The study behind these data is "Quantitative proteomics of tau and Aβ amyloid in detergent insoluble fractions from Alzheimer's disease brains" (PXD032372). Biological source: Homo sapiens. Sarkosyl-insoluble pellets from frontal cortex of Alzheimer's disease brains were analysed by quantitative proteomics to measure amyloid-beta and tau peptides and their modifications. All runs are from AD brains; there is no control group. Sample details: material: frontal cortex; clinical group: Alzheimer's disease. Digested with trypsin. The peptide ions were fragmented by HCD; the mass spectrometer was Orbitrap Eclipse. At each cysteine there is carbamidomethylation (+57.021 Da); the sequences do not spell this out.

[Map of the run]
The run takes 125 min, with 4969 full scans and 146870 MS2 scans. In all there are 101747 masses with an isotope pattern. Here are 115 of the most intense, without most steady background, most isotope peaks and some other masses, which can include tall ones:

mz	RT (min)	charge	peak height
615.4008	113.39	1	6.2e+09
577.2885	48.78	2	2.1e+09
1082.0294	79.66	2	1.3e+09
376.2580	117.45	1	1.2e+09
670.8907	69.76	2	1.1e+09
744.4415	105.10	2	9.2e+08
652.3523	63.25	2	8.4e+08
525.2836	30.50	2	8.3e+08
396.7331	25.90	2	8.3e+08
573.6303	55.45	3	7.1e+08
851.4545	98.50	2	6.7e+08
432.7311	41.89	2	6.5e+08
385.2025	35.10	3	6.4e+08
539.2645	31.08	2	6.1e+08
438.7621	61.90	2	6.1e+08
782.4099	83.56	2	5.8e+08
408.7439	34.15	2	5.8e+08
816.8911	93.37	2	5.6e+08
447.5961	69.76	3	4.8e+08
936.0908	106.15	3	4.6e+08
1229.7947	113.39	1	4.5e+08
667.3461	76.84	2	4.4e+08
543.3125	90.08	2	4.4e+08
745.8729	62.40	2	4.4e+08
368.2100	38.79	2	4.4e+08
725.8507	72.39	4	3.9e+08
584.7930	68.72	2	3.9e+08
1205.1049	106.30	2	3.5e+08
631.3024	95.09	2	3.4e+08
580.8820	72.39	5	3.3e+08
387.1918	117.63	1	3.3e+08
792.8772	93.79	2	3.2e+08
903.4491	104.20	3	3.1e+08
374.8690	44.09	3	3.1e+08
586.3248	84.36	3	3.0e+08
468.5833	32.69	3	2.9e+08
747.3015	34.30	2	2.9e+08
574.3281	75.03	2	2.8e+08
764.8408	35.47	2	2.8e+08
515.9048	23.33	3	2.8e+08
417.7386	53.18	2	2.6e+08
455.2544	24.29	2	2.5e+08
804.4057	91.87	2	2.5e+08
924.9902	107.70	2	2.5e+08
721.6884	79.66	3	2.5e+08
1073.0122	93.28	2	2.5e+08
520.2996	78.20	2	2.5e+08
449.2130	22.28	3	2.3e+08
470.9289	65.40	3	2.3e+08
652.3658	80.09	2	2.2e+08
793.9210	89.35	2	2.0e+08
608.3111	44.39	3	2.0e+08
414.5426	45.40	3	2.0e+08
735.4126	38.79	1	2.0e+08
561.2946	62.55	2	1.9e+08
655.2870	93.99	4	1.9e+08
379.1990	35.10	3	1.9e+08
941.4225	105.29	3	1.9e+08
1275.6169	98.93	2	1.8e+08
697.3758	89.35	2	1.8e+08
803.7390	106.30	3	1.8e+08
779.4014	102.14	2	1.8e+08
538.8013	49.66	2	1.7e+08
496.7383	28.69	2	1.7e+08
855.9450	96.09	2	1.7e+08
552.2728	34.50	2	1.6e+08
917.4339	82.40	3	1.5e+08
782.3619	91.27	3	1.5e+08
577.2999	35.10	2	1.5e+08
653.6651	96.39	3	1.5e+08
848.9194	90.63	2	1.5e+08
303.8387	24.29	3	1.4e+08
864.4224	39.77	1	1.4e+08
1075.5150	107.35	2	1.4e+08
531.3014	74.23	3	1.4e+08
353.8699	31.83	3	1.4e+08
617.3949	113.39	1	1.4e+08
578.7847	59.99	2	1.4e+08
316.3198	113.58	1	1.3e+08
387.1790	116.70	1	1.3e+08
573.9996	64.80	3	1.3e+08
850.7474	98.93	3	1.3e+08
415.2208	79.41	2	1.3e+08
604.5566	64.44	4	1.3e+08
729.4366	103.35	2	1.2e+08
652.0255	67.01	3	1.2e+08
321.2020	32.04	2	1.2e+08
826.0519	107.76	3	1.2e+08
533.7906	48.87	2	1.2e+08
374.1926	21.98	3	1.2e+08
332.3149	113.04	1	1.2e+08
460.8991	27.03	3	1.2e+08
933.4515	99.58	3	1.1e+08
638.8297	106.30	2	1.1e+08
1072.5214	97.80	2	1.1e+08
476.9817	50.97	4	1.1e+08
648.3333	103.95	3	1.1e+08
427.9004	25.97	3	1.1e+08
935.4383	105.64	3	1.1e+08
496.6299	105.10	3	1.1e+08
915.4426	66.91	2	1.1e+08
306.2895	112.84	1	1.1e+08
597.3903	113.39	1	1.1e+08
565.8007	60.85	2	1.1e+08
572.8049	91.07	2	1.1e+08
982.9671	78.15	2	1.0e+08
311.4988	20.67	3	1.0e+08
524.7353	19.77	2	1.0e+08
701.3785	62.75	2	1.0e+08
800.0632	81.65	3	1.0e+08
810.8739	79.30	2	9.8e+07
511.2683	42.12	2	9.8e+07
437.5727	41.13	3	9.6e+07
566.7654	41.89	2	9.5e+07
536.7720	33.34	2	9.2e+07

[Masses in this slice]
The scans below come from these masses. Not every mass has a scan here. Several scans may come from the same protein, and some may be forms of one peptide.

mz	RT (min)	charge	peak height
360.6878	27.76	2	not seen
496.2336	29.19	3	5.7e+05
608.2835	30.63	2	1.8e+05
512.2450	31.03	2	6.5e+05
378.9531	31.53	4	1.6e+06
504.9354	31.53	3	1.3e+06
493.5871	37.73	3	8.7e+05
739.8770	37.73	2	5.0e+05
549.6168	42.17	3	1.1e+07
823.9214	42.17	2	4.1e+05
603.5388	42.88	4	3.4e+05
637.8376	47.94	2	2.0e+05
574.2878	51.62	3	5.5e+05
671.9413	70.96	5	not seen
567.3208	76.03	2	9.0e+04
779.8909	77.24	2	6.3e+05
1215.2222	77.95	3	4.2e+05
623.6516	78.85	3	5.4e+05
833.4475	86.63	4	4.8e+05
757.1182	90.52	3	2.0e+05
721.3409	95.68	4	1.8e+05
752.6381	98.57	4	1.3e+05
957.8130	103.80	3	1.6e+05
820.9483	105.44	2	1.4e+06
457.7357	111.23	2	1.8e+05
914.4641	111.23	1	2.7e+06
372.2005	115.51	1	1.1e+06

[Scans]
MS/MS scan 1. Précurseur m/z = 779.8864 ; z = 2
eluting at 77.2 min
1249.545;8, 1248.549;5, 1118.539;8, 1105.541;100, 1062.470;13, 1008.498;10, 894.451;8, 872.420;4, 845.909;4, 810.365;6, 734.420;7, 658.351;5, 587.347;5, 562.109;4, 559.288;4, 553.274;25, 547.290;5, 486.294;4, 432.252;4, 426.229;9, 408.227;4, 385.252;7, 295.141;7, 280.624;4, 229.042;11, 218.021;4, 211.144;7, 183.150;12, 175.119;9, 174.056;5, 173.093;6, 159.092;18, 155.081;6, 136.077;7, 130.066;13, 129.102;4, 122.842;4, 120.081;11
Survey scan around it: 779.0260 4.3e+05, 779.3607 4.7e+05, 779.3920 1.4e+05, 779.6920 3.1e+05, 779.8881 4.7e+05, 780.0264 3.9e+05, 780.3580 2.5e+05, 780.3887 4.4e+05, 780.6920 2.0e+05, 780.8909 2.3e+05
Call: EGGPLPNCFTTPLR, 99%
Protein: A-kinase anchor protein 10, mitochondrial (AKAP10, O43572)
Peak labels:
1249.545;8 (?), 1248.549;5 (?), 1118.539;8 (?), 1105.541;100 (y9), 1062.470;13 (?), 1008.498;10 (y8), 894.451;8 (y7), 872.420;4 (?), 845.909;4 (?), 810.365;6 (?), 734.420;7 (y6), 658.351;5 (y11^2), 587.347;5 (y5), 562.109;4 (?), 559.288;4 (?), 553.274;25 (y9^2), 547.290;5 (?), 486.294;4 (?), 432.252;4 (?), 426.229;9 (?), 408.227;4 (?), 385.252;7 (y3), 295.141;7 (?), 280.624;4 (?), 229.042;11 (?), 218.021;4 (?), 211.144;7 (internal PL), 183.150;12 (internal PL-CO), 175.119;9 (y1), 174.056;5 (?), 173.093;6 (?), 159.092;18 (?), 155.081;6 (internal GP), 136.077;7 (?), 130.066;13 (?), 129.102;4 (?), 122.842;4 (?), 120.081;11 (Imm-F)

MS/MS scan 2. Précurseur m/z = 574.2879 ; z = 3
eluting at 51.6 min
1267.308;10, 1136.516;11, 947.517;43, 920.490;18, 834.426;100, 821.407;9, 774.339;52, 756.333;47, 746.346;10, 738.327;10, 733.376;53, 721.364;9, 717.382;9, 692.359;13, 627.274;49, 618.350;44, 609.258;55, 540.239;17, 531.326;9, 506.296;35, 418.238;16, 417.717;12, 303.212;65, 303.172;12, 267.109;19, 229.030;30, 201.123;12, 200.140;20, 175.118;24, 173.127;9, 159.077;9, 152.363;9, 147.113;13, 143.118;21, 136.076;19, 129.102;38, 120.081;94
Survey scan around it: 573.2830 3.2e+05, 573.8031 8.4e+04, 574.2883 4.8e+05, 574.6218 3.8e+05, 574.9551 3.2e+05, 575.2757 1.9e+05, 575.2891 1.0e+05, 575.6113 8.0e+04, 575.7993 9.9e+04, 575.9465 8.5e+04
Call: HETTASFLTDSLDKR, 99%
Protein: A-kinase anchor protein 10, mitochondrial (AKAP10, O43572)
Peak labels:
1267.308;10 (?), 1136.516;11 (?), 947.517;43 (y8), 920.490;18 (?), 834.426;100 (y7), 821.407;9 (?), 774.339;52 (b7), 756.333;47 (b7-H2O), 746.346;10 (a7), 738.327;10 (?), 733.376;53 (y6), 721.364;9 (?), 717.382;9 (?), 692.359;13 (?), 627.274;49 (b6), 618.350;44 (y5), 609.258;55 (b6-H2O), 540.239;17 (b5), 531.326;9 (y4), 506.296;35 (?), 418.238;16 (y3), 417.717;12 (y7^2), 303.212;65 (y2), 303.172;12 (?), 267.109;19 (b2), 229.030;30 (?), 201.123;12 (internal SL), 200.140;20 (?), 175.118;24 (y1), 173.127;9 (internal SL-CO), 159.077;9 (internal AS), 152.363;9 (?), 147.113;13 (?), 143.118;21 (?), 136.076;19 (?), 129.102;38 (?), 120.081;94 (Imm-F)

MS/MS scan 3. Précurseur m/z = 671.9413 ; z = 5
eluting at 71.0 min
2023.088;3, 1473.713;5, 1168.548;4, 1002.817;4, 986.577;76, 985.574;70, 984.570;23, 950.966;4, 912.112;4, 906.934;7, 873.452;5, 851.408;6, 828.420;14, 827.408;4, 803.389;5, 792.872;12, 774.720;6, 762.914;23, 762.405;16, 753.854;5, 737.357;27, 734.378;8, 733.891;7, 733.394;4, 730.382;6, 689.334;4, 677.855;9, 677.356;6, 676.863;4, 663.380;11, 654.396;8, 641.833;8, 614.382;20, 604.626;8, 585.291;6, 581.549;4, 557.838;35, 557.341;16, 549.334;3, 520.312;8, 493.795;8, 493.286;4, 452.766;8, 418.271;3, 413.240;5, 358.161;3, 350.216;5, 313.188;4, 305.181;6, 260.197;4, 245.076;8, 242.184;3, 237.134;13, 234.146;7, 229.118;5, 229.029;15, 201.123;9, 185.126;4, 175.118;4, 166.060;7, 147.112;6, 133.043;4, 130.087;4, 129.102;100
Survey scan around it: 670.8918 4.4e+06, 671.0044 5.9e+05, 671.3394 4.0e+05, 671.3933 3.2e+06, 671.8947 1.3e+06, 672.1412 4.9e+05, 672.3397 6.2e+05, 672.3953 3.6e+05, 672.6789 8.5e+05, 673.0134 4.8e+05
Call: VHISSVTLEHLN[Deamidated]GAYKVEEGDGDIRDPYLK, 90%
Protein: Adenylate cyclase type 2 (ADCY2, Q08462)
Peak labels:
2023.088;3 (?), 1473.713;5 (?), 1168.548;4 (?), 1002.817;4 (y27^3), 986.577;76 (?), 985.574;70 (?), 984.570;23 (?), 950.966;4 (?), 912.112;4 (?), 906.934;7 (?), 873.452;5 (?), 851.408;6 (?), 828.420;14 (?), 827.408;4 (?), 803.389;5 (y14^2), 792.872;12 (?), 774.720;6 (?), 762.914;23 (?), 762.405;16 (?), 753.854;5 (y13^2), 737.357;27 (?), 734.378;8 (?), 733.891;7 (?), 733.394;4 (?), 730.382;6 (b14^2), 689.334;4 (y12^2), 677.855;9 (?), 677.356;6 (?), 676.863;4 (?), 663.380;11 (?), 654.396;8 (?), 641.833;8 (?), 614.382;20 (?), 604.626;8 (?), 585.291;6 (?), 581.549;4 (?), 557.838;35 (?), 557.341;16 (?), 549.334;3 (?), 520.312;8 (y4), 493.795;8 (?), 493.286;4 (?), 452.766;8 (y7^2), 418.271;3 (?), 413.240;5 (?), 358.161;3 (?), 350.216;5 (b3), 313.188;4 (?), 305.181;6 (?), 260.197;4 (y2), 245.076;8 (?), 242.184;3 (y2-H2O), 237.134;13 (b2), 234.146;7 (?), 229.118;5 (?), 229.029;15 (?), 201.123;9 (?), 185.126;4 (?), 175.118;4 (?), 166.060;7 (?), 147.112;6 (y1), 133.043;4 (?), 130.087;4 (y1-NH3), 129.102;100 (y1-H2O)

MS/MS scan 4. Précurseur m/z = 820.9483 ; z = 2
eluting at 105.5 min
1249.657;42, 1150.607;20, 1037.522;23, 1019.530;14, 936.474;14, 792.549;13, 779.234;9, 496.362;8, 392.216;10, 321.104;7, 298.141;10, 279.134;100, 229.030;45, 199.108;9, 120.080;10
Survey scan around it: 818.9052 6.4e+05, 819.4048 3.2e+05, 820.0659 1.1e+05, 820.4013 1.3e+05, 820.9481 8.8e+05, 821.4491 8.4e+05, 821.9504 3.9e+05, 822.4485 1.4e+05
Call: TLEQVLHDTIVLPY, 90%
Protein: A-kinase anchor protein 10, mitochondrial (AKAP10, O43572)
Peak labels:
1249.657;42 (?), 1150.607;20 (b10), 1037.522;23 (b9), 1019.530;14 (?), 936.474;14 (b8), 792.549;13 (?), 779.234;9 (?), 496.362;8 (?), 392.216;10 (y3), 321.104;7 (?), 298.141;10 (?), 279.134;100 (y2), 229.030;45 (?), 199.108;9 (?), 120.080;10 (?)

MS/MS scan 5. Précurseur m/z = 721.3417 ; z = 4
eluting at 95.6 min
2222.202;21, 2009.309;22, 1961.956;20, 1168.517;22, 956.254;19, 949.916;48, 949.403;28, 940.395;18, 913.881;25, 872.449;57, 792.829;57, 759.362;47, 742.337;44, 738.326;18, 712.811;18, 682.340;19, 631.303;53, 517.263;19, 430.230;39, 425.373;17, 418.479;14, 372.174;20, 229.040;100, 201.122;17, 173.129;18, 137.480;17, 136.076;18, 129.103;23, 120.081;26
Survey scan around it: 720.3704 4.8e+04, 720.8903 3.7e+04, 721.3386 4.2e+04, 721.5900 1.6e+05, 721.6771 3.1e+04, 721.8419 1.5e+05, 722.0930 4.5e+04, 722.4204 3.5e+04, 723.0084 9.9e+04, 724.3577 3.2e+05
Call: ELEKDMHYYQSCLEAILQNSPDAK, 90%
Protein: Ras-related GTP-binding protein A (RRAGA, Q7L523) (or a close relative)
Peak labels:
2222.202;21 (?), 2009.309;22 (?), 1961.956;20 (?), 1168.517;22 (?), 956.254;19 (?), 949.916;48 (?), 949.403;28 (b15^2), 940.395;18 (b15-H2O^2), 913.881;25 (b14^2), 872.449;57 (y8), 792.829;57 (b12^2), 759.362;47 (y7), 742.337;44 (y7-NH3), 738.326;18 (?), 712.811;18 (b11^2), 682.340;19 (?), 631.303;53 (y6), 517.263;19 (y5), 430.230;39 (y4), 425.373;17 (?), 418.479;14 (?), 372.174;20 (b3), 229.040;100 (?), 201.122;17 (y2-NH3), 173.129;18 (?), 137.480;17 (?), 136.076;18 (Imm-Y), 129.103;23 (y1-H2O), 120.081;26 (?)

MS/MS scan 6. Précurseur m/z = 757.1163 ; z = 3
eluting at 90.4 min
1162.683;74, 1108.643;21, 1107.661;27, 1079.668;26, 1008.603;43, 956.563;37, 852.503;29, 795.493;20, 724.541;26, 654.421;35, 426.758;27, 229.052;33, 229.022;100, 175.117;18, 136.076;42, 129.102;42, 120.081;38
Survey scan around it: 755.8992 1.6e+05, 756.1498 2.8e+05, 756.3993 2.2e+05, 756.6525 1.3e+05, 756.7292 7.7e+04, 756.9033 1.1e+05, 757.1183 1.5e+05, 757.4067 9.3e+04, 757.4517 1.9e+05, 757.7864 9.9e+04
Call: RAVGVGVGVGVGVPSPLNPISPLK, 60%
Protein: Cytoplasmic polyadenylation element-binding protein 3 (CPEB3, Q8NE35), if the peptide is right
Peak labels:
1162.683;74 (y11), 1108.643;21 (?), 1107.661;27 (b13), 1079.668;26 (a13), 1008.603;43 (b12), 956.563;37 (?), 852.503;29 (b10), 795.493;20 (b9), 724.541;26 (?), 654.421;35 (y6), 426.758;27 (b10^2), 229.052;33 (?), 229.022;100 (?), 175.117;18 (?), 136.076;42 (?), 129.102;42 (y1-H2O), 120.081;38 (?)

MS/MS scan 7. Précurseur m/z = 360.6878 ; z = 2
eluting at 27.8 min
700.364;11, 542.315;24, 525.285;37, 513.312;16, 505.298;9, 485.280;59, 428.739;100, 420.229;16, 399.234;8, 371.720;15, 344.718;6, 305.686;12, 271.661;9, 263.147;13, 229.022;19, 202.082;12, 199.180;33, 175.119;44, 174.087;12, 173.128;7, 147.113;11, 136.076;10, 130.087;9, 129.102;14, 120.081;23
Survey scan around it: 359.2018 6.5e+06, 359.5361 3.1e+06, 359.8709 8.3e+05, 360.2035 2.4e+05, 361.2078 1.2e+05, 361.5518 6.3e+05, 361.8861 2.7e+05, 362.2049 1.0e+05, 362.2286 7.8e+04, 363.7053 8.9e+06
Call: unknown

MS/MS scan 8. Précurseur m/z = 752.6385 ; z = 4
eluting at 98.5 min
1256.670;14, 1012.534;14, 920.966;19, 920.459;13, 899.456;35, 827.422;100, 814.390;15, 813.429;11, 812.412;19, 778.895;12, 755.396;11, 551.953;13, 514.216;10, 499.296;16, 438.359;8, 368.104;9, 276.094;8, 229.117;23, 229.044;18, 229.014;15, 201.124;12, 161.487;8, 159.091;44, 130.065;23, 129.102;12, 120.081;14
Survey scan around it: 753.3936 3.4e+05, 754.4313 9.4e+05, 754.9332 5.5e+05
Call: VELSEQQLQLWPSDVDKLSPTDNLPR, 90%
Protein: 2',3'-cyclic-nucleotide 3'-phosphodiesterase (CNP, P09543)
Peak labels:
1256.670;14 (?), 1012.534;14 (y9), 920.966;19 (y16^2 isotope), 920.459;13 (y16^2), 899.456;35 (y8), 827.422;100 (y15^2), 814.390;15 (b7), 813.429;11 (?), 812.412;19 (?), 778.895;12 (y14^2), 755.396;11 (?), 551.953;13 (y15^3), 514.216;10 (?), 499.296;16 (y4), 438.359;8 (?), 368.104;9 (?), 276.094;8 (?), 229.117;23 (b2), 229.044;18 (?), 229.014;15 (?), 201.124;12 (a2), 161.487;8 (?), 159.091;44 (Imm-W), 130.065;23 (?), 129.102;12 (?), 120.081;14 (?)

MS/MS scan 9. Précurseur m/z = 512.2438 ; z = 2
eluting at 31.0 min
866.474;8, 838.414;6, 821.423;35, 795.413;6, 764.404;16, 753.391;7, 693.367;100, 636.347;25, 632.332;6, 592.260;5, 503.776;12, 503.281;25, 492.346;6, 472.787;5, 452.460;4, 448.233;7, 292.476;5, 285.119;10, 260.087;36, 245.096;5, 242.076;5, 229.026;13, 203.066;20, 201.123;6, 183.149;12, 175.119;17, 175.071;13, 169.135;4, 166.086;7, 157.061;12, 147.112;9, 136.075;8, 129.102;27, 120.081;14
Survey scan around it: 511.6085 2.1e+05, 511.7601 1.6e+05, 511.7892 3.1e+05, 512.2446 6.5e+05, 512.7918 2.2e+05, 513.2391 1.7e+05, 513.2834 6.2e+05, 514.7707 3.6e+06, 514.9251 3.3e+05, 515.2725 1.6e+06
Call: unidentified

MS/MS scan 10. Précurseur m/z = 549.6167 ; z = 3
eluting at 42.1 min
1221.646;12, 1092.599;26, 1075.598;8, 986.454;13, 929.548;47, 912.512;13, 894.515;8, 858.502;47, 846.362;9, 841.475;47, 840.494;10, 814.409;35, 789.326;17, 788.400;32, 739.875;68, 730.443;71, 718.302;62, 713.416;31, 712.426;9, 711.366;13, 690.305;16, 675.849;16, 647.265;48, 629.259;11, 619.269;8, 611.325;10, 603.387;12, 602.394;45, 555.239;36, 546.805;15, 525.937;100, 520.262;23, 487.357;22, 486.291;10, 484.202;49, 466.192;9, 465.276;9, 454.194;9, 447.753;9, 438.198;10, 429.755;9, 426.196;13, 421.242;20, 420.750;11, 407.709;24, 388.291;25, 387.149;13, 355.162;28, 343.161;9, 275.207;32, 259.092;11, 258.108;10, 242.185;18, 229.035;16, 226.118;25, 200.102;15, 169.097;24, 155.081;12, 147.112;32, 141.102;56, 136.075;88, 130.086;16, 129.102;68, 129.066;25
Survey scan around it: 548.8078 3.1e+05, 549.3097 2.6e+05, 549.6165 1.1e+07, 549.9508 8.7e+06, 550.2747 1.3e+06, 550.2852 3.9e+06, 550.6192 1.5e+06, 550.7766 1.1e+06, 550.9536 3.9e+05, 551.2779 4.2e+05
Call: APGAEEYAQQDVLKK, 99%
Protein: 2',3'-cyclic-nucleotide 3'-phosphodiesterase (CNP, P09543)
Peak labels:
1221.646;12 (y10), 1092.599;26 (y9), 1075.598;8 (?), 986.454;13 (?), 929.548;47 (y8), 912.512;13 (y8-NH3), 894.515;8 (?), 858.502;47 (y7), 846.362;9 (?), 841.475;47 (y7-NH3), 840.494;10 (y7-H2O), 814.409;35 (?), 789.326;17 (?), 788.400;32 (y14^2), 739.875;68 (y13^2), 730.443;71 (y6), 718.302;62 (b7), 713.416;31 (y6-NH3), 712.426;9 (?), 711.366;13 (y12^2), 690.305;16 (a7), 675.849;16 (y11^2), 647.265;48 (internal PGAEEY), 629.259;11 (?), 619.269;8 (?), 611.325;10 (y10^2), 603.387;12 (?), 602.394;45 (?), 555.239;36 (b6), 546.805;15 (y9^2), 525.937;100 (y14^3), 520.262;23 (?), 487.357;22 (y4), 486.291;10 (?), 484.202;49 (internal PGAEE), 466.192;9 (?), 465.276;9 (y8^2), 454.194;9 (?), 447.753;9 (?), 438.198;10 (?), 429.755;9 (y7^2), 426.196;13 (b5), 421.242;20 (y7-NH3^2), 420.750;11 (y7-H2O^2), 407.709;24 (?), 388.291;25 (y3), 387.149;13 (internal GAEE), 355.162;28 (internal PGAE), 343.161;9 (internal QDV), 275.207;32 (y2), 259.092;11 (internal EE), 258.108;10 (internal GAE), 242.185;18 (internal LK), 229.035;16 (?), 226.118;25 (b3), 200.102;15 (internal AQ), 169.097;24 (b2), 155.081;12 (internal PG), 147.112;32 (y1), 141.102;56 (a2), 136.075;88 (Imm-Y), 130.086;16 (y1-NH3), 129.102;68 (y1-H2O), 129.066;25 (internal GA)

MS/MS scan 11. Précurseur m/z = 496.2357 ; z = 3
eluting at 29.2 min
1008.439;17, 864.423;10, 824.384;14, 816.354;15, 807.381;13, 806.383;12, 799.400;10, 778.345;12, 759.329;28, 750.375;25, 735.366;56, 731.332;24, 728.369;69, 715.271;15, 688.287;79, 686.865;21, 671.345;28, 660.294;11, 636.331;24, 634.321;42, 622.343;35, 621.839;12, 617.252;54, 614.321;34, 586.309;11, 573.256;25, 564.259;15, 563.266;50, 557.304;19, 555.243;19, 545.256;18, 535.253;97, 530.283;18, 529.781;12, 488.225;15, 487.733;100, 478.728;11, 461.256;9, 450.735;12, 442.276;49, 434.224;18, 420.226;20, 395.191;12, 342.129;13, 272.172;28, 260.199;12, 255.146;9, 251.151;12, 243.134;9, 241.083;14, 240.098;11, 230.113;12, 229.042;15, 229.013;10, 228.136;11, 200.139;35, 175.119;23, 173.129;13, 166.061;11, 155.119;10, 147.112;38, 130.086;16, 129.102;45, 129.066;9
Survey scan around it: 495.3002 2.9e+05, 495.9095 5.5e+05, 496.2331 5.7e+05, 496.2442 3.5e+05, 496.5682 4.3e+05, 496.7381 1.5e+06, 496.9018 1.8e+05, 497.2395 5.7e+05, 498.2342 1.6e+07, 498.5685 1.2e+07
Call: DRSEEAAGGGDGLPR, 99%
Protein: Adenylate cyclase type 2 (ADCY2, Q08462)
Peak labels:
1008.439;17 (?), 864.423;10 (?), 824.384;14 (?), 816.354;15 (b8), 807.381;13 (?), 806.383;12 (?), 799.400;10 (y9), 778.345;12 (?), 759.329;28 (b7), 750.375;25 (?), 735.366;56 (?), 731.332;24 (a7), 728.369;69 (y8), 715.271;15 (?), 688.287;79 (b6), 686.865;21 (?), 671.345;28 (y7), 660.294;11 (a6), 636.331;24 (?), 634.321;42 (?), 622.343;35 (?), 621.839;12 (?), 617.252;54 (b5), 614.321;34 (y6), 586.309;11 (?), 573.256;25 (?), 564.259;15 (?), 563.266;50 (?), 557.304;19 (y5), 555.243;19 (?), 545.256;18 (?), 535.253;97 (?), 530.283;18 (?), 529.781;12 (?), 488.225;15 (?), 487.733;100 (?), 478.728;11 (?), 461.256;9 (?), 450.735;12 (?), 442.276;49 (y4), 434.224;18 (?), 420.226;20 (?), 395.191;12 (?), 342.129;13 (?), 272.172;28 (y2), 260.199;12 (?), 255.146;9 (y2-NH3), 251.151;12 (?), 243.134;9 (?), 241.083;14 (?), 240.098;11 (?), 230.113;12 (?), 229.042;15 (?), 229.013;10 (?), 228.136;11 (?), 200.139;35 (?), 175.119;23 (y1), 173.129;13 (?), 166.061;11 (?), 155.119;10 (?), 147.112;38 (?), 130.086;16 (?), 129.102;45 (?), 129.066;9 (?)
Likely interfering peptide: QETVDCLK [z=2] - y1 147.112, y2 260.199, y3 420.226, y4 535.253, y5 634.321, y6 735.366

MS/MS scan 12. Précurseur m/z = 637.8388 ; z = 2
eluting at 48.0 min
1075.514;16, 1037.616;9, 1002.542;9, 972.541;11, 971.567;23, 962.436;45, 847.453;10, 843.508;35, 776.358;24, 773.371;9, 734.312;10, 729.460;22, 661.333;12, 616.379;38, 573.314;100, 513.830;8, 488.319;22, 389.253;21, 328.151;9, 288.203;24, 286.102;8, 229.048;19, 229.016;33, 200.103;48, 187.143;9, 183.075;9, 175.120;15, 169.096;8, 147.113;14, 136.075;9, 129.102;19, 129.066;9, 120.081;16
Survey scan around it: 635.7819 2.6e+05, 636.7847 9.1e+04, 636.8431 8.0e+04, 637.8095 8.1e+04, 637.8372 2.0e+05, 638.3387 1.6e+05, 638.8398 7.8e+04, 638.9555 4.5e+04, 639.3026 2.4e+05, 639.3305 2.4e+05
Call: SSEQNLQVTLR, 99%
Protein: Pleckstrin homology domain-containing family M member 3 (PLEKHM3, Q6ZWE6)
Peak labels:
1075.514;16 (?), 1037.616;9 (?), 1002.542;9 (?), 972.541;11 (?), 971.567;23 (y8), 962.436;45 (?), 847.453;10 (?), 843.508;35 (y7), 776.358;24 (?), 773.371;9 (?), 734.312;10 (?), 729.460;22 (y6), 661.333;12 (?), 616.379;38 (y5), 573.314;100 (?), 513.830;8 (?), 488.319;22 (y4), 389.253;21 (y3), 328.151;9 (?), 288.203;24 (y2), 286.102;8 (b3-H2O), 229.048;19 (?), 229.016;33 (?), 200.103;48 (?), 187.143;9 (?), 183.075;9 (?), 175.120;15 (y1), 169.096;8 (?), 147.113;14 (?), 136.075;9 (?), 129.102;19 (?), 129.066;9 (?), 120.081;16 (?)

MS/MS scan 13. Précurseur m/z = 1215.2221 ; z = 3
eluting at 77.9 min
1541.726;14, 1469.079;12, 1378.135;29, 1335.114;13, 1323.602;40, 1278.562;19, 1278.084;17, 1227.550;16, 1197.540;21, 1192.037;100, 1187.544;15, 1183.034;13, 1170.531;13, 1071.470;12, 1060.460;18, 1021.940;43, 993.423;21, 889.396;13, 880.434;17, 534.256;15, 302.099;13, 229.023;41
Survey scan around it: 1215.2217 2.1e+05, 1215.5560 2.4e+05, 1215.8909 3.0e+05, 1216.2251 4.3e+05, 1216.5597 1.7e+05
Call: GDEFLGGNVSLTAPGSVGPPDESHPGSSDSSASQSSVK, 90%
Protein: A-kinase anchor protein 10, mitochondrial (AKAP10, O43572)
Peak labels:
1541.726;14 (y33^2), 1469.079;12 (?), 1378.135;29 (y29^2), 1335.114;13 (?), 1323.602;40 (y14), 1278.562;19 (?), 1278.084;17 (y27^2), 1227.550;16 (y26^2), 1197.540;21 (?), 1192.037;100 (y25^2), 1187.544;15 (?), 1183.034;13 (y25-H2O^2), 1170.531;13 (?), 1071.470;12 (y22^2), 1060.460;18 (?), 1021.940;43 (y21^2), 993.423;21 (y20^2), 889.396;13 (b9), 880.434;17 (y9), 534.256;15 (?), 302.099;13 (b3), 229.023;41 (?)

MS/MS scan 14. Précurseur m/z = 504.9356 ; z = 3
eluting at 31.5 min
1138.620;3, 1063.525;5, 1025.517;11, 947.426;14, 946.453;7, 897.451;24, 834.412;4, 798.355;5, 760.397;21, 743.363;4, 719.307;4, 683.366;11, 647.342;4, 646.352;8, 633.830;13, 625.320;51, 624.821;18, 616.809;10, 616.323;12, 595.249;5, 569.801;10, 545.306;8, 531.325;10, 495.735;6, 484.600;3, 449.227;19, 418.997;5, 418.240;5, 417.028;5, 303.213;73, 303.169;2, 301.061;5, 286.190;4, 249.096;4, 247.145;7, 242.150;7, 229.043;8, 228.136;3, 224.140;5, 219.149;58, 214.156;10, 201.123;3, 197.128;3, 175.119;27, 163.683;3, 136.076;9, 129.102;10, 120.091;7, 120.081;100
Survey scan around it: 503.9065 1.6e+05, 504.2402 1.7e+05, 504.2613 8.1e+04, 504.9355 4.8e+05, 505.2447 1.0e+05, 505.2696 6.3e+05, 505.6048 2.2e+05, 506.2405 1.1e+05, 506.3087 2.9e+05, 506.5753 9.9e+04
Call: FVQLQHNDIDKR, 99%
Protein: Cytoplasmic polyadenylation element-binding protein 3 (CPEB3, Q8NE35)
Peak labels:
1138.620;3 (?), 1063.525;5 (?), 1025.517;11 (y8), 947.426;14 (?), 946.453;7 (?), 897.451;24 (y7), 834.412;4 (?), 798.355;5 (?), 760.397;21 (y6), 743.363;4 (y6-NH3), 719.307;4 (?), 683.366;11 (y11^2), 647.342;4 (?), 646.352;8 (y5), 633.830;13 (y10^2), 625.320;51 (y10-NH3^2), 624.821;18 (y10-H2O^2), 616.809;10 (?), 616.323;12 (?), 595.249;5 (?), 569.801;10 (y9^2), 545.306;8 (?), 531.325;10 (y4), 495.735;6 (?), 484.600;3 (?), 449.227;19 (y7^2), 418.997;5 (?), 418.240;5 (y3), 417.028;5 (?), 303.213;73 (y2), 303.169;2 (?), 301.061;5 (?), 286.190;4 (y2-NH3), 249.096;4 (?), 247.145;7 (b2), 242.150;7 (internal QL), 229.043;8 (?), 228.136;3 (internal VQ), 224.140;5 (?), 219.149;58 (a2), 214.156;10 (internal QL-CO), 201.123;3 (?), 197.128;3 (?), 175.119;27 (y1), 163.683;3 (?), 136.076;9 (?), 129.102;10 (?), 120.091;7 (?), 120.081;100 (Imm-F)

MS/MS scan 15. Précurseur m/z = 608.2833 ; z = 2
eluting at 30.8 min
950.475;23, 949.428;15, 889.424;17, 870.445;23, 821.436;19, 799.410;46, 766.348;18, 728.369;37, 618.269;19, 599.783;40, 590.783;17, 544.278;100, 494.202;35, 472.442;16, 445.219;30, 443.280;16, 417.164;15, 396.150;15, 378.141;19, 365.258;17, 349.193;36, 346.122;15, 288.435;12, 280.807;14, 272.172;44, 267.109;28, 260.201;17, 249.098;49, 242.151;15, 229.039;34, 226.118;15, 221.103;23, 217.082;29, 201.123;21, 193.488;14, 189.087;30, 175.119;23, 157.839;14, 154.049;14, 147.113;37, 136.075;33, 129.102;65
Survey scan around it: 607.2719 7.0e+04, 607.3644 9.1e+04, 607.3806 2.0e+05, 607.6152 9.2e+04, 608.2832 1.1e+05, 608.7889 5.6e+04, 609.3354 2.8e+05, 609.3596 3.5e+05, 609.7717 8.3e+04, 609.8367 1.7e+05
Compared with scan 11, the neutral mass is about 271.13 Da lighter. Shared peaks include that scan's y1, y2, y8 and y9. Moved by the same mass: that scan's b5 to 346.122 (b3 here), b6 to 417.164 (b4 here).
Call: SEEAAGGGDGLPR, 99%
Protein: Adenylate cyclase type 2 (ADCY2, Q08462)
Peak labels:
950.475;23 (?), 949.428;15 (?), 889.424;17 (?), 870.445;23 (y10), 821.436;19 (?), 799.410;46 (y9), 766.348;18 (?), 728.369;37 (y8), 618.269;19 (?), 599.783;40 (?), 590.783;17 (?), 544.278;100 (?), 494.202;35 (?), 472.442;16 (?), 445.219;30 (?), 443.280;16 (?), 417.164;15 (b4), 396.150;15 (?), 378.141;19 (?), 365.258;17 (?), 349.193;36 (?), 346.122;15 (b3), 288.435;12 (?), 280.807;14 (?), 272.172;44 (y2), 267.109;28 (?), 260.201;17 (?), 249.098;49 (?), 242.151;15 (?), 229.039;34 (?), 226.118;15 (?), 221.103;23 (?), 217.082;29 (b2), 201.123;21 (?), 193.488;14 (?), 189.087;30 (a2), 175.119;23 (y1), 157.839;14 (?), 154.049;14 (?), 147.113;37 (?), 136.075;33 (?), 129.102;65 (?)

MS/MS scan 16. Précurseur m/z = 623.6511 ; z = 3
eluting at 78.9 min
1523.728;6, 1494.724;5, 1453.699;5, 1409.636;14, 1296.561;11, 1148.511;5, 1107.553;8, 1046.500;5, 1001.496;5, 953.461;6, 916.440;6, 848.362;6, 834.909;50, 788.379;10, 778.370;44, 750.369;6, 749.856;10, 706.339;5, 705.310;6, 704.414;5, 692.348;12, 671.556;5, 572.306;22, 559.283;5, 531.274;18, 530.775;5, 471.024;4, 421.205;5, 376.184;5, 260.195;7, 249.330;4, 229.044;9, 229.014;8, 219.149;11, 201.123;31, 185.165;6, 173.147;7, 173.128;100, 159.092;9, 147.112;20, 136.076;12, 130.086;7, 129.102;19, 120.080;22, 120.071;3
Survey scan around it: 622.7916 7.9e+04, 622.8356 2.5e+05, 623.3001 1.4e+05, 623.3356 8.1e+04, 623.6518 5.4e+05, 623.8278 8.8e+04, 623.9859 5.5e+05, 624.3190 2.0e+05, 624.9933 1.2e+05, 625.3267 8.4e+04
Call: TVIGDYLGERDEFNIK, 90%
Protein: Cytohesin-3 (CYTH3, O43739)
Peak labels:
1523.728;6 (?), 1494.724;5 (?), 1453.699;5 (?), 1409.636;14 (?), 1296.561;11 (?), 1148.511;5 (?), 1107.553;8 (y9), 1046.500;5 (?), 1001.496;5 (?), 953.461;6 (?), 916.440;6 (?), 848.362;6 (?), 834.909;50 (y14^2), 788.379;10 (?), 778.370;44 (y13^2), 750.369;6 (?), 749.856;10 (y12^2), 706.339;5 (?), 705.310;6 (?), 704.414;5 (?), 692.348;12 (y11^2), 671.556;5 (?), 572.306;22 (?), 559.283;5 (?), 531.274;18 (?), 530.775;5 (?), 471.024;4 (?), 421.205;5 (?), 376.184;5 (?), 260.195;7 (y2), 249.330;4 (?), 229.044;9 (?), 229.014;8 (?), 219.149;11 (?), 201.123;31 (b2), 185.165;6 (?), 173.147;7 (?), 173.128;100 (a2), 159.092;9 (?), 147.112;20 (y1), 136.076;12 (Imm-Y), 130.086;7 (y1-NH3), 129.102;19 (y1-H2O), 120.080;22 (Imm-F), 120.071;3 (?)

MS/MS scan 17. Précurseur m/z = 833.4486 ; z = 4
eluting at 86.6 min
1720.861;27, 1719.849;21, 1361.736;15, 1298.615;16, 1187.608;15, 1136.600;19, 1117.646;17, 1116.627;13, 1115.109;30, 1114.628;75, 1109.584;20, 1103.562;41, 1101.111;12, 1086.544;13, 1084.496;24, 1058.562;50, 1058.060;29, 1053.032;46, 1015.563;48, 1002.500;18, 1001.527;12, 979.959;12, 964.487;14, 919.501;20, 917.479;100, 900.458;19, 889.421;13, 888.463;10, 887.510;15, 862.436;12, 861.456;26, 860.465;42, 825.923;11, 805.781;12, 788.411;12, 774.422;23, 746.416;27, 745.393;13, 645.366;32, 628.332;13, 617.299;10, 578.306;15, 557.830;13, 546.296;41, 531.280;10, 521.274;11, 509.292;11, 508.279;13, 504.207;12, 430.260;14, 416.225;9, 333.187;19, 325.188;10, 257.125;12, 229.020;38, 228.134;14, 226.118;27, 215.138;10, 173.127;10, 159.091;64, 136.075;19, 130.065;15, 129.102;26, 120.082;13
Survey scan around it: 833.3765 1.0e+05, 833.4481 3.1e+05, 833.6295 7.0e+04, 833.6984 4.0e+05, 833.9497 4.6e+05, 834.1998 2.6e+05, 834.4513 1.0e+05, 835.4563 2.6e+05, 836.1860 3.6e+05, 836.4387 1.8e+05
Call: VGINHGPVIAGVIGAQKPQYDIWGNTVNVASR, 90%
Protein: Adenylate cyclase type 2 (ADCY2, Q08462)
Peak labels:
1720.861;27 (y15 isotope), 1719.849;21 (y15), 1361.736;15 (?), 1298.615;16 (?), 1187.608;15 (?), 1136.600;19 (?), 1117.646;17 (?), 1116.627;13 (?), 1115.109;30 (?), 1114.628;75 (b12), 1109.584;20 (?), 1103.562;41 (y10), 1101.111;12 (?), 1086.544;13 (y10-NH3), 1084.496;24 (?), 1058.562;50 (b21^2 isotope), 1058.060;29 (b21^2), 1053.032;46 (?), 1015.563;48 (b11), 1002.500;18 (?), 1001.527;12 (?), 979.959;12 (?), 964.487;14 (?), 919.501;20 (?), 917.479;100 (y9), 900.458;19 (y9-NH3), 889.421;13 (?), 888.463;10 (?), 887.510;15 (b9), 862.436;12 (?), 861.456;26 (?), 860.465;42 (y8), 825.923;11 (?), 805.781;12 (?), 788.411;12 (?), 774.422;23 (b8), 746.416;27 (y7), 745.393;13 (?), 645.366;32 (y6), 628.332;13 (y6-NH3), 617.299;10 (?), 578.306;15 (b6), 557.830;13 (b12^2), 546.296;41 (y5), 531.280;10 (?), 521.274;11 (b5), 509.292;11 (?), 508.279;13 (b11^2), 504.207;12 (internal PQYD), 430.260;14 (?), 416.225;9 (?), 333.187;19 (y3), 325.188;10 (?), 257.125;12 (internal GAQ), 229.020;38 (?), 228.134;14 (internal IN), 226.118;27 (internal PQ), 215.138;10 (?), 173.127;10 (?), 159.091;64 (Imm-W), 136.075;19 (Imm-Y), 130.065;15 (?), 129.102;26 (a2), 120.082;13 (?)

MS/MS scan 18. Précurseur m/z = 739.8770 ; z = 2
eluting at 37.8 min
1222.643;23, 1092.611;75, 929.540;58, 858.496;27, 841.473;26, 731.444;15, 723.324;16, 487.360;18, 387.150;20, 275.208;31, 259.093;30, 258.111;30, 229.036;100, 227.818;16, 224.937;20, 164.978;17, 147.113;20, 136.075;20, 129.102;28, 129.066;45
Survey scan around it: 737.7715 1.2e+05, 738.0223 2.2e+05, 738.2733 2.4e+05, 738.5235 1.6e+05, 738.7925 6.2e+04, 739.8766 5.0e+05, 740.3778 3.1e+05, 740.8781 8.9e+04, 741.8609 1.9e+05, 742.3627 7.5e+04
Compared with scan 10, the neutral mass is about 168.09 Da lighter. Recurring here: scan 10's y1, y2, y4, y7, y8 and y9. Moved by the same mass: that scan's b5 to 258.111 (b3 here), b6 to 387.150 (b4 here).
Call: GAEEYAQQDVLKK, 99%
Protein: 2',3'-cyclic-nucleotide 3'-phosphodiesterase (CNP, P09543)
Peak labels:
1222.643;23 (?), 1092.611;75 (y9), 929.540;58 (y8), 858.496;27 (y7), 841.473;26 (y7-NH3), 731.444;15 (?), 723.324;16 (?), 487.360;18 (y4), 387.150;20 (b4), 275.208;31 (y2), 259.093;30 (internal EE), 258.111;30 (b3), 229.036;100 (?), 227.818;16 (?), 224.937;20 (?), 164.978;17 (?), 147.113;20 (y1), 136.075;20 (Imm-Y), 129.102;28 (y1-H2O), 129.066;45 (b2)

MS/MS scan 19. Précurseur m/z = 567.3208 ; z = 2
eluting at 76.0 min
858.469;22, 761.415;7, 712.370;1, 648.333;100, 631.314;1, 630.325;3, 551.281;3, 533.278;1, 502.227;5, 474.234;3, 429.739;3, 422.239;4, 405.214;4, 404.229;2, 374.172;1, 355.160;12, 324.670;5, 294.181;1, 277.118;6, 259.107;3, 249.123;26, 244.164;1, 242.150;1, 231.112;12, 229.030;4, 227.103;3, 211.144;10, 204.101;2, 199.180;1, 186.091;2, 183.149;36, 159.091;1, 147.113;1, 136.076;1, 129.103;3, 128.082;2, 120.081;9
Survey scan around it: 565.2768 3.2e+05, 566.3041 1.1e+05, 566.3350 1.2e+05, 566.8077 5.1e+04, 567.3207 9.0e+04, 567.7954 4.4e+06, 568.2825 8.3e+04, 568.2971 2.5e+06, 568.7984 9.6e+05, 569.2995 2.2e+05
Call: KLMLKEDTR, 70%
Protein: Uncharacterized protein C3orf20 (C3orf20, Q8ND61), if the peptide is right
Peak labels:
858.469;22 (b7), 761.415;7 (y6), 712.370;1 (?), 648.333;100 (y5), 631.314;1 (y5-NH3), 630.325;3 (y5-H2O), 551.281;3 (?), 533.278;1 (?), 502.227;5 (y4-H2O), 474.234;3 (?), 429.739;3 (b7^2), 422.239;4 (?), 405.214;4 (?), 404.229;2 (?), 374.172;1 (y3-NH3), 355.160;12 (?), 324.670;5 (y5^2), 294.181;1 (?), 277.118;6 (?), 259.107;3 (?), 249.123;26 (?), 244.164;1 (?), 242.150;1 (?), 231.112;12 (?), 229.030;4 (?), 227.103;3 (?), 211.144;10 (?), 204.101;2 (?), 199.180;1 (?), 186.091;2 (?), 183.149;36 (?), 159.091;1 (?), 147.113;1 (?), 136.076;1 (?), 129.103;3 (?), 128.082;2 (?), 120.081;9 (?)

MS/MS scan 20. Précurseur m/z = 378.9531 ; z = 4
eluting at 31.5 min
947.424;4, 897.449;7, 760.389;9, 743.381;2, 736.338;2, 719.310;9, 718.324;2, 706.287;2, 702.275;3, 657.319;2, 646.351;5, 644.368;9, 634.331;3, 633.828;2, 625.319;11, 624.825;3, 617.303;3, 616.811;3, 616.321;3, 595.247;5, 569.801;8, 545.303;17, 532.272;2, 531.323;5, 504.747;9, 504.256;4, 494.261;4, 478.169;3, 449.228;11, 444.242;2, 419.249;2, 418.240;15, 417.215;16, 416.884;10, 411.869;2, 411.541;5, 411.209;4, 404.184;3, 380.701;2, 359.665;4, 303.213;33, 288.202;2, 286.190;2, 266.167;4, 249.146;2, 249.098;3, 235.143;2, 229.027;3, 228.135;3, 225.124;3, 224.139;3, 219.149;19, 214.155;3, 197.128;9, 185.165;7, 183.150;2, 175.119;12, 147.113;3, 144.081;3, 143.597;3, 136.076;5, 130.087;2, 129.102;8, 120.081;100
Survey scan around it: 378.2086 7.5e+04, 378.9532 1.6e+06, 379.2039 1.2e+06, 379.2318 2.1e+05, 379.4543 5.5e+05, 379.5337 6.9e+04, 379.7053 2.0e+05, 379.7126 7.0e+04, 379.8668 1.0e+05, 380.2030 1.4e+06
Same neutral mass as scan 14, in a different charge state and at about the same time. The peaks in common include scan 14's y3, y4, y5, y6, y7, y7^2, y9^2 and y10^2.
Call: FVQLQHNDIDKR, 99%
Protein: Cytoplasmic polyadenylation element-binding protein 3 (CPEB3, Q8NE35)
Peak labels:
947.424;4 (?), 897.449;7 (y7), 760.389;9 (y6), 743.381;2 (?), 736.338;2 (?), 719.310;9 (?), 718.324;2 (?), 706.287;2 (?), 702.275;3 (?), 657.319;2 (?), 646.351;5 (y5), 644.368;9 (?), 634.331;3 (y10^2 isotope), 633.828;2 (y10^2), 625.319;11 (y10-NH3^2), 624.825;3 (y10-H2O^2), 617.303;3 (?), 616.811;3 (?), 616.321;3 (?), 595.247;5 (?), 569.801;8 (y9^2), 545.303;17 (?), 532.272;2 (?), 531.323;5 (y4), 504.747;9 (y8-NH3^2), 504.256;4 (y8-H2O^2), 494.261;4 (?), 478.169;3 (?), 449.228;11 (y7^2), 444.242;2 (?), 419.249;2 (?), 418.240;15 (y3), 417.215;16 (?), 416.884;10 (?), 411.869;2 (?), 411.541;5 (?), 411.209;4 (?), 404.184;3 (?), 380.701;2 (y6^2), 359.665;4 (?), 303.213;33 (y2), 288.202;2 (?), 286.190;2 (y2-NH3), 266.167;4 (y4^2), 249.146;2 (?), 249.098;3 (?), 235.143;2 (?), 229.027;3 (?), 228.135;3 (internal VQ), 225.124;3 (?), 224.139;3 (?), 219.149;19 (a2), 214.155;3 (?), 197.128;9 (?), 185.165;7 (?), 183.150;2 (?), 175.119;12 (y1), 147.113;3 (?), 144.081;3 (?), 143.597;3 (y2-NH3^2), 136.076;5 (?), 130.087;2 (?), 129.102;8 (?), 120.081;100 (Imm-F)

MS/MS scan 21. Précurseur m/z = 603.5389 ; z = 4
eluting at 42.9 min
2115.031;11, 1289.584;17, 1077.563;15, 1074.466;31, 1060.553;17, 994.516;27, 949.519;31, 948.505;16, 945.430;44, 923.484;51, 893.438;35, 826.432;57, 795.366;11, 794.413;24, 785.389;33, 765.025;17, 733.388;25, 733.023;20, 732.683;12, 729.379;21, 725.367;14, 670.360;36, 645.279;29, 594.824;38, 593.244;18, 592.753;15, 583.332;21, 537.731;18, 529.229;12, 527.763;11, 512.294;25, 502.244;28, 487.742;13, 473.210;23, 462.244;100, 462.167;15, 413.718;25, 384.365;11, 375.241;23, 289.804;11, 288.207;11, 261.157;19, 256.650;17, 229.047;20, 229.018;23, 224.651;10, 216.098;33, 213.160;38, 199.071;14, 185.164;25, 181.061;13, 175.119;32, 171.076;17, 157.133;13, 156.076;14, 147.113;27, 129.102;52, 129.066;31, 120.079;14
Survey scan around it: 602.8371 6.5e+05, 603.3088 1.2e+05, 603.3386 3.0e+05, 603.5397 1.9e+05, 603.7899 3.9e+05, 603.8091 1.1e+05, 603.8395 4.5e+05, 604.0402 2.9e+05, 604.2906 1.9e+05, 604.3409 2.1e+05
Call: TNSTQNHLLLSQECDSAHSLR, 99%
Protein: A-kinase anchor protein 10, mitochondrial (AKAP10, O43572)
Peak labels:
2115.031;11 (?), 1289.584;17 (?), 1077.563;15 (?), 1074.466;31 (y9), 1060.553;17 (?), 994.516;27 (?), 949.519;31 (?), 948.505;16 (?), 945.430;44 (y8), 923.484;51 (?), 893.438;35 (?), 826.432;57 (?), 795.366;11 (?), 794.413;24 (?), 785.389;33 (y7), 765.025;17 (?), 733.388;25 (?), 733.023;20 (y19^3 isotope), 732.683;12 (y19^3), 729.379;21 (?), 725.367;14 (?), 670.360;36 (y6), 645.279;29 (y11^2), 594.824;38 (?), 593.244;18 (y10-NH3^2), 592.753;15 (y10-H2O^2), 583.332;21 (y5), 537.731;18 (y9^2), 529.229;12 (y9-NH3^2), 527.763;11 (?), 512.294;25 (y4), 502.244;28 (?), 487.742;13 (?), 473.210;23 (y8^2), 462.244;100 (?), 462.167;15 (?), 413.718;25 (?), 384.365;11 (?), 375.241;23 (y3), 289.804;11 (?), 288.207;11 (y2), 261.157;19 (?), 256.650;17 (y4^2), 229.047;20 (?), 229.018;23 (?), 224.651;10 (?), 216.098;33 (b2), 213.160;38 (?), 199.071;14 (b2-NH3), 185.164;25 (?), 181.061;13 (?), 175.119;32 (y1), 171.076;17 (?), 157.133;13 (?), 156.076;14 (?), 147.113;27 (?), 129.102;52 (?), 129.066;31 (?), 120.079;14 (?)

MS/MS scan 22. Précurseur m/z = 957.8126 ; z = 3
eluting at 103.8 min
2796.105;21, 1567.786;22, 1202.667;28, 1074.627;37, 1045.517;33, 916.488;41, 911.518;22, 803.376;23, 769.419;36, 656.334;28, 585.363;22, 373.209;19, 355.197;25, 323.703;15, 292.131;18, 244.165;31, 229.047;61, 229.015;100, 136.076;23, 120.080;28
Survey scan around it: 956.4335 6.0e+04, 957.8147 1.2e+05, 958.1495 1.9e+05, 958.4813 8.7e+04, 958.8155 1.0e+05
Call: ERLEQLFEM[Oxidation]ADQYQYQVVLVEPK, 90%
Protein: 2',3'-cyclic-nucleotide 3'-phosphodiesterase (CNP, P09543)
Peak labels:
2796.105;21 (?), 1567.786;22 (?), 1202.667;28 (y10), 1074.627;37 (y9), 1045.517;33 (b8), 916.488;41 (b7), 911.518;22 (?), 803.376;23 (?), 769.419;36 (b6), 656.334;28 (b5), 585.363;22 (y5), 373.209;19 (y3), 355.197;25 (y3-H2O), 323.703;15 (?), 292.131;18 (internal QY), 244.165;31 (y2), 229.047;61 (?), 229.015;100 (?), 136.076;23 (Imm-Y), 120.080;28 (Imm-F)

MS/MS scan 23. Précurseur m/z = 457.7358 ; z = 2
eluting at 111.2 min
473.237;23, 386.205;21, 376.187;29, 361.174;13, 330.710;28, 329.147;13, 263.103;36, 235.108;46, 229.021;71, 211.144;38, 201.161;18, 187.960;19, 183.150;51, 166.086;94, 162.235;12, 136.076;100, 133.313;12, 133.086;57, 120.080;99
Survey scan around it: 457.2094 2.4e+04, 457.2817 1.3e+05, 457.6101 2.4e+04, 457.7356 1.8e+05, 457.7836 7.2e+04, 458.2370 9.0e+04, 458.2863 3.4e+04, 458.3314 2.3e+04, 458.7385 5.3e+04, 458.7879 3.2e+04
Call: DFLPLYF, 98%
Protein: 2',3'-cyclic-nucleotide 3'-phosphodiesterase (CNP, P09543)
Peak labels:
473.237;23 (b4), 386.205;21 (?), 376.187;29 (b3), 361.174;13 (?), 330.710;28 (?), 329.147;13 (y2), 263.103;36 (b2), 235.108;46 (a2), 229.021;71 (?), 211.144;38 (internal LP), 201.161;18 (?), 187.960;19 (?), 183.150;51 (internal LP-CO), 166.086;94 (y1), 162.235;12 (?), 136.076;100 (Imm-Y), 133.313;12 (?), 133.086;57 (?), 120.080;99 (Imm-F)

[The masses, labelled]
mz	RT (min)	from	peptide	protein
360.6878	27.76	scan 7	no label	-
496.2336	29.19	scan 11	DRSEEAAGGGDGLPR	ADCY2
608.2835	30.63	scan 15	SEEAAGGGDGLPR	ADCY2
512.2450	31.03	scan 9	no label	-
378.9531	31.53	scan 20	FVQLQHNDIDKR	CPEB3
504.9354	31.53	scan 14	FVQLQHNDIDKR	CPEB3
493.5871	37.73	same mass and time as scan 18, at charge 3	GAEEYAQQDVLKK	CNP
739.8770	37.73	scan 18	GAEEYAQQDVLKK	CNP
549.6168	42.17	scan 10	APGAEEYAQQDVLKK	CNP
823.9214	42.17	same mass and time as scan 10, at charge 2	APGAEEYAQQDVLKK	CNP
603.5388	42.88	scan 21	TNSTQNHLLLSQECDSAHSLR	AKAP10
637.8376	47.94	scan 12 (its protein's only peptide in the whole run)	SSEQNLQVTLR	PLEKHM3 (rests on one peptide)
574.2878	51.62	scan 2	HETTASFLTDSLDKR	AKAP10
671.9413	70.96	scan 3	VHISSVTLEHLN[Deamidated]GAYKVEEGDGDIRDPYLK	ADCY2
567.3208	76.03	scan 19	KLMLKEDTR (uncertain)	C3orf20, if the peptide is right
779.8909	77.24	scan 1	EGGPLPNCFTTPLR	AKAP10
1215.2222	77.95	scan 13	GDEFLGGNVSLTAPGSVGPPDESHPGSSDSSASQSSVK	AKAP10
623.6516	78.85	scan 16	TVIGDYLGERDEFNIK	CYTH3
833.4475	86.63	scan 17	VGINHGPVIAGVIGAQKPQYDIWGNTVNVASR	ADCY2
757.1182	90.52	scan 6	RAVGVGVGVGVGVPSPLNPISPLK (uncertain)	CPEB3, if the peptide is right
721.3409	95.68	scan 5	ELEKDMHYYQSCLEAILQNSPDAK	RRAGA (or a close relative)
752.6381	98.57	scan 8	VELSEQQLQLWPSDVDKLSPTDNLPR	CNP
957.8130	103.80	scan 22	ERLEQLFEM[Oxidation]ADQYQYQVVLVEPK	CNP
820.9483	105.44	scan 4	TLEQVLHDTIVLPY	AKAP10
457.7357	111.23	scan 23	DFLPLYF	CNP
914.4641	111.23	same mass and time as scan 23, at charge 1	DFLPLYF	CNP
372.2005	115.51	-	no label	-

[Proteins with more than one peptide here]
- Scans 1, 2, 4, 13 and 21: 5 peptides of A-kinase anchor protein 10, mitochondrial (AKAP10, O43572). These scans cover residues 125-138, 192-206, 229-249, 468-481 and 514-551 of its 662 residues.
- Scans 3, 11, 15 and 17: 4 peptides of Adenylate cyclase type 2 (ADCY2, Q08462). These scans cover residues 14-28, 425-454 and 999-1030 of its 1091 residues.
- Scans 8, 10, 18, 22 and 23: 5 peptides of 2',3'-cyclic-nucleotide 3'-phosphodiesterase (CNP, P09543). These scans cover residues 129-151, 184-190, 262-276 and 300-325 of its 421 residues.